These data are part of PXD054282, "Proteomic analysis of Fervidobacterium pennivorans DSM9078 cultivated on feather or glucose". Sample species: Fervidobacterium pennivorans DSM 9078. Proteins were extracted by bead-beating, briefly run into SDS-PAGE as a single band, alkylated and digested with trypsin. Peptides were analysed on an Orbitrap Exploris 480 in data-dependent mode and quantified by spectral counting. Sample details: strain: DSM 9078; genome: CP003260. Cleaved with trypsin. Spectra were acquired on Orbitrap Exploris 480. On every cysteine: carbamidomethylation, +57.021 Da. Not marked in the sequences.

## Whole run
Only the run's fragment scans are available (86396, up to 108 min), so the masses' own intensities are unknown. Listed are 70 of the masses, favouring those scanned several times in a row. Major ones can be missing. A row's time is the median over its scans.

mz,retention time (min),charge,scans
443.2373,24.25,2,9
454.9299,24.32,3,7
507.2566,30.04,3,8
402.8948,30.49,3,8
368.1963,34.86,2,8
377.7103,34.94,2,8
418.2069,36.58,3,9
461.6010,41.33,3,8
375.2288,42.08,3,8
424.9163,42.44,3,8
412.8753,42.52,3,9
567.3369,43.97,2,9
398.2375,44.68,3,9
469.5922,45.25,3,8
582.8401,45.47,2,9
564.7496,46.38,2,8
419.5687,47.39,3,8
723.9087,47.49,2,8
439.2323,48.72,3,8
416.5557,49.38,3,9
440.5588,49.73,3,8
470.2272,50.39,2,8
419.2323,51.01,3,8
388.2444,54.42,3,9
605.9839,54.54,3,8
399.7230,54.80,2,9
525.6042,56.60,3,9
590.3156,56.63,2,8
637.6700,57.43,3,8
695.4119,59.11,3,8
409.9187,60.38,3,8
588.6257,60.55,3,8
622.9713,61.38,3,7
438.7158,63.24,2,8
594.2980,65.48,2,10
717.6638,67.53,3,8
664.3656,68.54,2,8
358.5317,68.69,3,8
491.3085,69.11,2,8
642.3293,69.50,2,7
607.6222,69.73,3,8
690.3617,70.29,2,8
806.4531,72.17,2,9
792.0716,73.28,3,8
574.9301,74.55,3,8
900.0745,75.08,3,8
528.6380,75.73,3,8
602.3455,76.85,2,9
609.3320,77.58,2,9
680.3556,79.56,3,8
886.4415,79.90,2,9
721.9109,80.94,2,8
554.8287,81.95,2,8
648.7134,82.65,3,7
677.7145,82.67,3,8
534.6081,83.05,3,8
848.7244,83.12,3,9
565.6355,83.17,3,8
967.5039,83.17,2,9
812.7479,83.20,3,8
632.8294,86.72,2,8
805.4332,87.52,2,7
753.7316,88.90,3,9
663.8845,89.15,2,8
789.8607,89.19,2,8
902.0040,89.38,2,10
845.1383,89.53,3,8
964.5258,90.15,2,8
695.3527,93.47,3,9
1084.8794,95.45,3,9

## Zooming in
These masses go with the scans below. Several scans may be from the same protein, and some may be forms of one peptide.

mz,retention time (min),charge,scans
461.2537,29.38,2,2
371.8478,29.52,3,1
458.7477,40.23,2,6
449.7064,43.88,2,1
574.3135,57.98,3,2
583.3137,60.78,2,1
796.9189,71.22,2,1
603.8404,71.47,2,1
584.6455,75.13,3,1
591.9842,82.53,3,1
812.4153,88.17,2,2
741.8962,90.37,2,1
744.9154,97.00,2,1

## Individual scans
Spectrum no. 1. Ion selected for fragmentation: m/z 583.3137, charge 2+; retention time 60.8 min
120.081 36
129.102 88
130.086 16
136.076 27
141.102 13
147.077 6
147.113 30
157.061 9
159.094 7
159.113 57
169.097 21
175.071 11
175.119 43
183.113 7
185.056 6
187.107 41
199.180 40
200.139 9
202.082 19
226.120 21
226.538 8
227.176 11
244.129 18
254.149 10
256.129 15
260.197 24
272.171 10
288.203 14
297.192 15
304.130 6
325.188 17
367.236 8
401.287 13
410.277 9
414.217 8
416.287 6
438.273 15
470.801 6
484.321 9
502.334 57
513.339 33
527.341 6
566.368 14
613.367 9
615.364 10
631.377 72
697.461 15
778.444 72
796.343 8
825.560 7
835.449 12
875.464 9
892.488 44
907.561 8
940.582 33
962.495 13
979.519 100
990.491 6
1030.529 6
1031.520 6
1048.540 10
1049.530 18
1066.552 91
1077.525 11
Possible identities:
1) VSSNFETLIR	0.99
Source protein: Cysteine--tRNA ligase (cysS, H9UAR3)
Annotation: 120.081: imm. F, 147.077: internal SS-CO, 157.061: internal SS-H2O, 159.113: a2, 169.097: b2-H2O, 175.071: internal SS, 175.119: y1, 187.107: b2, 199.180: internal LI-CO, 202.082: internal SN, 227.176: internal LI, 256.129: b3-H2O, 288.203: y2, 401.287: y3, 484.321: y4-H2O, 502.334: y4, 613.367: y5-H2O, 631.377: y5, 778.444: y6, 875.464: y7-NH3, 892.488: y7, 962.495: y8-NH3, 979.519: y8, 1048.540: y9-H2O, 1049.530: y9-NH3, 1066.552: y9

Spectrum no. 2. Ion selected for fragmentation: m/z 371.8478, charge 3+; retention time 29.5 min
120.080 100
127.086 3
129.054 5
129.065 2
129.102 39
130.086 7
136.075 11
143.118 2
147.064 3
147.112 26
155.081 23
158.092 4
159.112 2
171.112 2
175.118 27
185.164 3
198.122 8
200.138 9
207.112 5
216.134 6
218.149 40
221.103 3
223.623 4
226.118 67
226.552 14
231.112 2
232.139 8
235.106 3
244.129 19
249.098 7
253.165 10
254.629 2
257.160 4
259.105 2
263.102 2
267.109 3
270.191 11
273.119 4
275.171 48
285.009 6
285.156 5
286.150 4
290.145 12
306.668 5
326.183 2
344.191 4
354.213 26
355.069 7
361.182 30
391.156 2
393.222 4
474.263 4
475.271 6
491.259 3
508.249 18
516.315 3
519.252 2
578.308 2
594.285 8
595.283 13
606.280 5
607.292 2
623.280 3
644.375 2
Possible identities:
1) SKQFDFADR	0.99
Source protein: Cysteine--tRNA ligase (cysS, H9UAR3)
Annotation: 120.080: imm. F, 158.092: y1-NH3, 175.118: y1, 198.122: b2-H2O, 216.134: b2, 254.629: y4 2+, 273.119: y2-NH3, 290.145: y2, 326.183: b3-H2O, 344.191: b3, 361.182: y3, 491.259: b4, 508.249: y4, 519.252: internal KQFD, 606.280: b5, 623.280: y5

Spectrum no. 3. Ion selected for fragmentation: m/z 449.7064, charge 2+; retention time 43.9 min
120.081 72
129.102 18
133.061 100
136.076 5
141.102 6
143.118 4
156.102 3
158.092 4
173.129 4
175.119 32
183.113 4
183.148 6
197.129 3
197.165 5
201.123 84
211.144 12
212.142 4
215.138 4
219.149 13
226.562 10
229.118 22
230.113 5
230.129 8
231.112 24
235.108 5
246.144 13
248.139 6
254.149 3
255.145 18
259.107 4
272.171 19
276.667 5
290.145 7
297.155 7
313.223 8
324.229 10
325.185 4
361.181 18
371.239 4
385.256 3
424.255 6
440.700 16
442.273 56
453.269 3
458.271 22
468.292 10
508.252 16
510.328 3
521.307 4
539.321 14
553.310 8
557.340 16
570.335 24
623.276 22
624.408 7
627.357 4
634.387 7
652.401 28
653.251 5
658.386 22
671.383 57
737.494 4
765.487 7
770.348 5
Compared with scan 2, the neutral mass is about 215.12 Da lighter. Recurring here: scan 2's y1, y2, y3, y4 and y5.
Possible identities:
1) QFDFADR	0.95
Source protein: Cysteine--tRNA ligase (cysS, H9UAR3)
Annotation: 120.081: imm. F, 158.092: y1-NH3, 175.119: y1, 248.139: a2, 259.107: b2-NH3, 290.145: y2, 361.181: y3, 440.700: parent-H2O 2+, 508.252: y4, 623.276: y5, 770.348: y6
Another precursor seems to contribute: AGLTVSVPR, charge 2, m/z 450.27; its peaks: 272.171: y2, 371.239: y3, 458.271: y4, 557.340: y5, 658.386: y6

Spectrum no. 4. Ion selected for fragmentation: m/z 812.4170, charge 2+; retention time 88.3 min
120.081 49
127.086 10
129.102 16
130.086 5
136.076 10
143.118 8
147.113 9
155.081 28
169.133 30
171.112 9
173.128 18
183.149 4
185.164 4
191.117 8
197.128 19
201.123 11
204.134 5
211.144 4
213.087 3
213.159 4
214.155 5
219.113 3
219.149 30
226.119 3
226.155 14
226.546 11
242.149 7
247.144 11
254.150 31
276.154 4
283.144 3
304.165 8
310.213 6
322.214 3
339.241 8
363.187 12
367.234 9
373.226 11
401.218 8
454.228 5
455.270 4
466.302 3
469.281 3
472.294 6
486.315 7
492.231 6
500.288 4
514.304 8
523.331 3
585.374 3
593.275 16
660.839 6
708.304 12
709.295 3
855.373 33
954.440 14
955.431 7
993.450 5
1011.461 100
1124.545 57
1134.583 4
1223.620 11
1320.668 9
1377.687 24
Possible identities:
1) VFGPVLGVFDTESEK	0.99
Source protein: Cysteine--tRNA ligase (cysS, H9UAR3)
Annotation: 120.081: imm. F, 127.086: internal GP-CO, 129.102: y1-H2O, 130.086: y1-NH3, 143.118: internal LG-CO, 147.113: y1, 155.081: internal GP, 169.133: internal PV-CO, 171.112: internal LG, 185.164: internal VL-CO, 197.128: internal PV, 213.159: internal VL, 219.149: a2, 247.144: b2, 254.150: internal GPV, 276.154: y2, 304.165: b3, 310.213: internal PVL, 363.187: y3, 367.234: internal GPVL, 373.226: a4, 401.218: b4, 466.302: internal PVLGV, 472.294: a5, 492.231: y4, 500.288: b5, 593.275: y5, 660.839: y12 2+, 708.304: y6, 855.373: y7, 954.440: y8, 993.450: y9-H2O, 1011.461: y9, 1124.545: y10, 1223.620: y11, 1320.668: y12, 1377.687: y13

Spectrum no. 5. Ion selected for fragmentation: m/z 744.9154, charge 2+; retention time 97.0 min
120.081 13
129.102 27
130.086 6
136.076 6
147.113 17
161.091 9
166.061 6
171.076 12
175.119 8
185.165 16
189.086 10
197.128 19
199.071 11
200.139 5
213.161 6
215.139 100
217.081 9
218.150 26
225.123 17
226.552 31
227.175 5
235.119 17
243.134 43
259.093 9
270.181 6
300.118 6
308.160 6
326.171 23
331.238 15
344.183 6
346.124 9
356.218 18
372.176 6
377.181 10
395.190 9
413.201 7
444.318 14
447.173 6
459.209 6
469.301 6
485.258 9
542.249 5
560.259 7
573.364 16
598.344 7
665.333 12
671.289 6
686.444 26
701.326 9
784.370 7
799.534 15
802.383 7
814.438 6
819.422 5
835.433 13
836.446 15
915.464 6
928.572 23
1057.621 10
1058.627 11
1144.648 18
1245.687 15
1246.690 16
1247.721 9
Possible identities:
1) ELTSEEIIEIIAK with an M+1 precursor	0.99
Source protein: 2,3,4,5-tetrahydropyridine-2,6-dicarboxylate N-acetyltransferase (dapH, H9UAB1)
Annotation: 129.102: y1-H2O, 130.086: y1-NH3, 147.113: y1, 161.091: internal TS-CO, 171.076: internal TS-H2O, 189.086: internal TS, 199.071: internal SE-H2O, 200.139: y2-H2O, 215.139: a2, 217.081: internal SE, 218.150: y2, 225.123: b2-H2O, 227.175: internal II, 243.134: b2, 259.093: internal EE, 326.171: b3-H2O, 331.238: y3, 344.183: b3, 346.124: internal SEE, 356.218: internal EII, 372.176: internal EEI, 413.201: b4-H2O, 444.318: y4, 447.173: internal TSEE, 459.209: internal SEEI, 469.301: internal IIEI, 485.258: internal EEII, 542.249: b5-H2O, 560.259: b5, 573.364: y5, 671.289: b6-H2O, 686.444: y6, 784.370: b7-H2O, 799.534: y7, 802.383: b7, 915.464: b8, 928.572: y8, 1057.621: y9, 1058.627: y9 isotope, 1144.648: y10, 1245.687: y11, 1246.690: y11 isotope

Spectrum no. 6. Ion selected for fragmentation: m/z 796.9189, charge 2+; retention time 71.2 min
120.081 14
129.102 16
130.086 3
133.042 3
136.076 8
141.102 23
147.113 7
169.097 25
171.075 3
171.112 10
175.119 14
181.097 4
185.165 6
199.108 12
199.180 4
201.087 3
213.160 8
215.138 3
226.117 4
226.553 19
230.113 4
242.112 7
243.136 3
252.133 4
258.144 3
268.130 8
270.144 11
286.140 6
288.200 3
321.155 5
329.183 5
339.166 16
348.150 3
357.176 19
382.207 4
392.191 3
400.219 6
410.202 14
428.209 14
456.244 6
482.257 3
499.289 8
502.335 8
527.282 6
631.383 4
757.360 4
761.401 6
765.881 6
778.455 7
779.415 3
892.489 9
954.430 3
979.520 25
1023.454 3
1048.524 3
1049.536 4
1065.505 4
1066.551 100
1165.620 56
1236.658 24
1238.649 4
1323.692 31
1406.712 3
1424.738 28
Relative to scan 1, the neutral mass is about 427.21 Da heavier. Recurring here: that scan's y1, y2, y4, y5, y7, y8 and y9.
Possible identities:
1) APTSAVSSNFETLIR	0.99
Source protein: Cysteine--tRNA ligase (cysS, H9UAR3)
Annotation: 120.081: imm. F, 141.102: a2, 169.097: b2, 171.112: internal AV, 175.119: y1, 181.097: internal PT-H2O, 199.108: internal PT, 215.138: internal TL, 252.133: b3-H2O, 258.144: internal SAV, 268.130: internal PTS-H2O, 270.144: b3, 286.140: internal PTS, 288.200: y2, 329.183: a4, 339.166: b4-H2O, 357.176: b4, 400.219: a5, 410.202: b5-H2O, 428.209: b5, 456.244: internal PTSAV, 499.289: a6, 502.335: y4, 527.282: b6, 631.383: y5, 761.401: y14 2+, 892.489: y7, 979.520: y8, 1066.551: y9, 1165.620: y10, 1236.658: y11, 1323.692: y12, 1424.738: y13

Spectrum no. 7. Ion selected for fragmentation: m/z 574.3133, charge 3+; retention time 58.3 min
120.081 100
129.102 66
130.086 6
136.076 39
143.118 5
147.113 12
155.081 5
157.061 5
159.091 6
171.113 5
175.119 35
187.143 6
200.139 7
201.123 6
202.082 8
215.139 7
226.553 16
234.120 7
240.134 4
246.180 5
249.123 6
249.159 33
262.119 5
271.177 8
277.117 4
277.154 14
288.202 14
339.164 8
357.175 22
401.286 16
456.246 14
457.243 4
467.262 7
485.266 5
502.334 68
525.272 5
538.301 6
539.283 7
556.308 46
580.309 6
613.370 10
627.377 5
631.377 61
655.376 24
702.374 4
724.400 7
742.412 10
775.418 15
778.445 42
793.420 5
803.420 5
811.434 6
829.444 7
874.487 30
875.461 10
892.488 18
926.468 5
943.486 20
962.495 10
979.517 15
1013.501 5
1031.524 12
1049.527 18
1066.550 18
Against scan 6, this peptide measures about 128.09 Da heavier. Recurring here: scan 6's y1, y2, y4, y5, y7, y8 and y9. Shifted by that mass: that scan's b4 to 485.266 (b5 here), b5 to 556.308 (b6 here), b6 to 655.376 (b7 here).
Possible identities:
1) KAPTSAVSSNFETLIR	0.99
Source protein: Cysteine--tRNA ligase (cysS, H9UAR3)
Annotation: 120.081: imm. F, 143.118: internal AV-CO, 171.113: internal AV, 175.119: y1, 187.143: internal TL-CO, 200.139: b2, 202.082: internal SN, 215.139: internal TL, 249.123: internal FE-CO, 262.119: internal NF, 271.177: y2-NH3, 277.117: internal FE, 288.202: y2, 357.175: internal APTS, 401.286: y3, 456.246: internal PTSAV, 467.262: b5-H2O, 485.266: b5, 502.334: y4, 538.301: b6-H2O, 539.283: b6-NH3, 556.308: b6, 613.370: y5-H2O, 627.377: a7, 631.377: y5, 655.376: b7, 724.400: b8-H2O, 742.412: b8, 778.445: y6, 811.434: b9-H2O, 829.444: b9, 875.461: y7-NH3, 892.488: y7, 943.486: b10, 962.495: y8-NH3, 979.517: y8, 1049.527: y9-NH3, 1066.550: y9

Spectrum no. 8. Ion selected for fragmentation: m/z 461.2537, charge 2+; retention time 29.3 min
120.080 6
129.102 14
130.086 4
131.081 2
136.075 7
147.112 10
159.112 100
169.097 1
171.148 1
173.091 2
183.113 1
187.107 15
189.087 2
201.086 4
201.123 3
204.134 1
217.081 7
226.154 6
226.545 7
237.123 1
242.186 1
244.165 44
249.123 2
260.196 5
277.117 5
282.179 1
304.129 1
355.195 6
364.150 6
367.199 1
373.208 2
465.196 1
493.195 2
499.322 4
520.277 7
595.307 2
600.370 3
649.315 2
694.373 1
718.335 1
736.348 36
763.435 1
Possible identities: unknown

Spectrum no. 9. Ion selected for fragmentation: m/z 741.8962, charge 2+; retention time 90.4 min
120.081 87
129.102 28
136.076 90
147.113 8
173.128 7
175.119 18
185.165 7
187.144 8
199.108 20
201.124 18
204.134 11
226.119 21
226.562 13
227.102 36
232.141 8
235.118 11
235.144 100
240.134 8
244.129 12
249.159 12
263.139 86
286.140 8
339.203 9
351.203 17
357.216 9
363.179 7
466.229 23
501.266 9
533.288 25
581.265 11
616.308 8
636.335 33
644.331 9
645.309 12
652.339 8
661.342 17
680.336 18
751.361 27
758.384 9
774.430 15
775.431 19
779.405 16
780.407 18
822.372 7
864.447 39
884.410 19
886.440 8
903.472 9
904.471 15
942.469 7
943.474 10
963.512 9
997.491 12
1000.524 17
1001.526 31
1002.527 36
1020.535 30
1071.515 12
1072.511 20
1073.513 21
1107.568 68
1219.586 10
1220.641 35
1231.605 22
Possible identities:
1) VYISGVLDGIDFGK	0.99
Source protein: 2,3,4,5-tetrahydropyridine-2,6-dicarboxylate N-acetyltransferase (dapH, H9UAB1)
Annotation: 120.081: imm. F, 129.102: y1-H2O, 136.076: imm. Y, 147.113: y1, 173.128: internal IS-CO, 201.124: internal IS, 204.134: y2, 226.119: internal SGV-H2O, 235.144: a2, 244.129: internal SGV, 263.139: b2, 286.140: internal LDG, 351.203: y3, 466.229: y4, 636.335: y6, 751.361: y7, 864.447: y8, 904.471: b9, 963.512: y9, 1002.527: y10-H2O, 1020.535: y10, 1107.568: y11, 1220.641: y12

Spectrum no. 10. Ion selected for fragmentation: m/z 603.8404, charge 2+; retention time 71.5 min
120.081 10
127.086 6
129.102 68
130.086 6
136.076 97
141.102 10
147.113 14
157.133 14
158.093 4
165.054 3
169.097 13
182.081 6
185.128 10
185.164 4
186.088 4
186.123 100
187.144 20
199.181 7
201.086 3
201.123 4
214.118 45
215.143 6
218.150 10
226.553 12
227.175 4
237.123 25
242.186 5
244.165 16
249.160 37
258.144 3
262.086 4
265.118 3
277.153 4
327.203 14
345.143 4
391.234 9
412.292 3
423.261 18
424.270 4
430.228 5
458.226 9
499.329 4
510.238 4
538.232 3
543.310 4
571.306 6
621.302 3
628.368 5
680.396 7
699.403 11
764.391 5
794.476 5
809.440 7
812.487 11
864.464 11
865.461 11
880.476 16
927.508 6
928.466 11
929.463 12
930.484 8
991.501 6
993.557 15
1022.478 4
Possible identities:
1) NVLAESGIKLY	0.99
Source protein: Cysteine--tRNA ligase (cysS, H9UAR3)
Annotation: 136.076: imm. Y, 182.081: y1, 186.123: a2, 214.118: b2, 258.144: internal SGI, 277.153: y2-H2O, 327.203: b3, 345.143: internal AESG, 412.292: internal GIKL, 423.261: y3, 680.396: y6, 809.440: y7, 880.476: y8, 993.557: y9

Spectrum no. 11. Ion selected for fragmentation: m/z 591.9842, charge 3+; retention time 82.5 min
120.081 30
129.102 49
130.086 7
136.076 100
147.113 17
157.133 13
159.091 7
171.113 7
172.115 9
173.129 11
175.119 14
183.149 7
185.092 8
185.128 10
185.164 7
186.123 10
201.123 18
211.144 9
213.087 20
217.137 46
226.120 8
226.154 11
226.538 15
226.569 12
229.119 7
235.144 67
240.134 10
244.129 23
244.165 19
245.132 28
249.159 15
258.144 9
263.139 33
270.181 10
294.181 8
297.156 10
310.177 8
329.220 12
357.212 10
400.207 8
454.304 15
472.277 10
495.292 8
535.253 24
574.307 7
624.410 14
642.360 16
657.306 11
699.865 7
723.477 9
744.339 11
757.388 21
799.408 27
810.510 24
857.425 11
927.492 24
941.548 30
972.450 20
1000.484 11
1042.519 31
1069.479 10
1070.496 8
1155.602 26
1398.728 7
Against scan 9, this peptide measures about 291.15 Da heavier. The peaks in common include that scan's b2 and y1. Shifted by that mass: that scan's y2 to 495.292 (y4 here), y3 to 642.360 (y5 here), y4 to 757.388 (y6 here), y6 to 927.492 (y8 here), y7 to 1042.519 (y9 here).
Possible identities:
1) VYISGVLDGIDFGKYK	0.99
Source protein: 2,3,4,5-tetrahydropyridine-2,6-dicarboxylate N-acetyltransferase (dapH, H9UAB1)
Annotation: 120.081: imm. F, 129.102: y1-H2O, 130.086: y1-NH3, 136.076: imm. Y, 147.113: y1, 226.120: internal SGV-H2O, 235.144: a2, 240.134: internal ISG-H2O, 244.129: internal SGV, 258.144: internal ISG, 263.139: b2, 270.181: internal GVL, 310.177: y2, 357.212: internal ISGV, 495.292: y4, 642.360: y5, 699.865: y13 2+, 757.388: y6, 927.492: y8, 1042.519: y9, 1155.602: y10, 1398.728: y13

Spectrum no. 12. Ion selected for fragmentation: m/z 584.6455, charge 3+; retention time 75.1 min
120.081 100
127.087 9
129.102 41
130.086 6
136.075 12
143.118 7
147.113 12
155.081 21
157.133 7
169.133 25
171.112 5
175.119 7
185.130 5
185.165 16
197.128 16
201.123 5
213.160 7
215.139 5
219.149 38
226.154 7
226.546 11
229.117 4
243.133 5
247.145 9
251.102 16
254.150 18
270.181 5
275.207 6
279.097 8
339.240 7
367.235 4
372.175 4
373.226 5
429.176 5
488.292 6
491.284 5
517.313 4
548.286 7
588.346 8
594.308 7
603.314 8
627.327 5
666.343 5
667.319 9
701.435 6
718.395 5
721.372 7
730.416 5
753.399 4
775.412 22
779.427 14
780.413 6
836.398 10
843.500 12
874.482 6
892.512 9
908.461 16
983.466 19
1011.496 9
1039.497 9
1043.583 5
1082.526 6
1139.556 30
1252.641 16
Against scan 4, this peptide measures about 128.10 Da heavier. Recurring here: scan 4's b2 and y1. Shifted by that mass: that scan's y3 to 491.284 (y4 here), y5 to 721.372 (y6 here), y6 to 836.398 (y7 here), y7 to 983.466 (y8 here), y8 to 1082.526 (y9 here).
Possible identities:
1) VFGPVLGVFDTESEKK	0.99
Source protein: Cysteine--tRNA ligase (cysS, H9UAR3)
Annotation: 120.081: imm. F, 129.102: y1-H2O, 130.086: y1-NH3, 147.113: y1, 219.149: a2, 247.145: b2, 254.150: internal GPV, 275.207: y2, 367.235: internal GPVL, 491.284: y4, 721.372: y6, 753.399: y14 2+, 836.398: y7, 983.466: y8, 1082.526: y9, 1139.556: y10, 1252.641: y11
Another precursor seems to contribute: LVGIVTKNDILAAVATR, charge 3, m/z 585.36; its peaks: 175.119: y1, 213.160: b2, 270.181: b3, 517.313: y5, 588.346: y6, 1043.583: y10

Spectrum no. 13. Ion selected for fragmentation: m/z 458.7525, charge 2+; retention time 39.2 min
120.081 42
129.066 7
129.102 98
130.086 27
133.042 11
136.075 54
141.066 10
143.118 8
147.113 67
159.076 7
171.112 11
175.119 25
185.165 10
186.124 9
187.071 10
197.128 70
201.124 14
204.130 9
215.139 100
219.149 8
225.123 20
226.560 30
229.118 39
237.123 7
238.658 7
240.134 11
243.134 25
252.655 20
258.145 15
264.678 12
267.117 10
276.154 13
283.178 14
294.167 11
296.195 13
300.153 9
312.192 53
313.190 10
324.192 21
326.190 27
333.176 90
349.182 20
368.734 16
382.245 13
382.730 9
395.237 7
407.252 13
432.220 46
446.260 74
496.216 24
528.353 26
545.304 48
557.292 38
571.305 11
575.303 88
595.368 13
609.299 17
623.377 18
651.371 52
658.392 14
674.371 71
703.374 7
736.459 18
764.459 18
Possible identities:
1) ELVEIGEK	0.99
Source protein: 2,3,4,5-tetrahydropyridine-2,6-dicarboxylate N-acetyltransferase (dapH, H9UAB1)
Annotation: 129.102: y1-H2O, 130.086: y1-NH3, 147.113: y1, 215.139: a2, 225.123: b2-H2O, 243.134: b2, 258.145: y2-H2O, 276.154: y2, 300.153: internal EIG, 324.192: b3-H2O, 333.176: y3, 446.260: y4, 557.292: y5-H2O, 575.303: y5, 674.371: y6
Another precursor seems to contribute: HRLPFIIM[Oxidation]SSR, charge 3, m/z 458.26; its peaks: 175.119: y1, 294.167: b2, 349.182: y3, 407.252: b3, 496.216: y4, 609.299: y5, 651.371: b5, 764.459: b6

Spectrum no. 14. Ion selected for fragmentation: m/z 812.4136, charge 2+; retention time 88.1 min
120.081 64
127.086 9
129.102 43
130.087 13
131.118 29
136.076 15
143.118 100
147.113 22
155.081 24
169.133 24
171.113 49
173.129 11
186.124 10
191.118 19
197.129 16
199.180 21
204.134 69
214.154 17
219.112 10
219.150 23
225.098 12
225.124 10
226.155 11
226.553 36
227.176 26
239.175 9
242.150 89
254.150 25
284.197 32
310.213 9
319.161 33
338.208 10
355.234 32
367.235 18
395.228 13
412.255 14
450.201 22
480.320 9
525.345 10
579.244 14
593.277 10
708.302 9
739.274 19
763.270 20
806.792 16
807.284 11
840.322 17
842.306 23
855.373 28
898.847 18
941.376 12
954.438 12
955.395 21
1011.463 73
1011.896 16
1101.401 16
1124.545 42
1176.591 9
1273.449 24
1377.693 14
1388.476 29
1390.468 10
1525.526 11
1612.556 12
The same precursor as scan 4 and at about the same time. The peaks in common include scan 4's y1, y5, y6, y7, y8, y9, y10 and y13.
Possible identities:
1) VFGPVLGVFDTESEK	0.99
Source protein: Cysteine--tRNA ligase (cysS, H9UAR3)
Annotation: 120.081: imm. F, 129.102: y1-H2O, 130.087: y1-NH3, 147.113: y1, 219.150: a2, 254.150: internal GPV, 310.213: internal PVL, 367.235: internal GPVL, 593.277: y5, 708.302: y6, 855.373: y7, 954.438: y8, 1011.463: y9, 1124.545: y10, 1377.693: y13

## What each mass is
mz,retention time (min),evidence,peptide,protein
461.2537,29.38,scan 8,unassigned,-
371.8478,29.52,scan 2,SKQFDFADR,cysS
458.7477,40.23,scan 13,ELVEIGEK,dapH
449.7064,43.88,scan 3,QFDFADR,cysS
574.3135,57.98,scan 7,KAPTSAVSSNFETLIR,cysS
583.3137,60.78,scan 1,VSSNFETLIR,cysS
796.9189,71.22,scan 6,APTSAVSSNFETLIR,cysS
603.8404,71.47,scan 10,NVLAESGIKLY,cysS
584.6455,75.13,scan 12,VFGPVLGVFDTESEKK,cysS
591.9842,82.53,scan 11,VYISGVLDGIDFGKYK,dapH
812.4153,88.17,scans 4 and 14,VFGPVLGVFDTESEK,cysS
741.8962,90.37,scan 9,VYISGVLDGIDFGK,dapH
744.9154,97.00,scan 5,ELTSEEIIEIIAK with an M+1 precursor,dapH

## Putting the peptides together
- Scans 1, 2, 3, 4, 6, 7, 10, 12 and 14: 8 peptides of Cysteine--tRNA ligase (cysS, H9UAR3). These scans cover residues 397-427, 439-447 and 450-460 of its 476 residues.
- Scans 5, 9, 11 and 13: 4 peptides of 2,3,4,5-tetrahydropyridine-2,6-dicarboxylate N-acetyltransferase (dapH, H9UAB1). These scans cover residues 9-21, 30-45 and 112-119 of its 248 residues.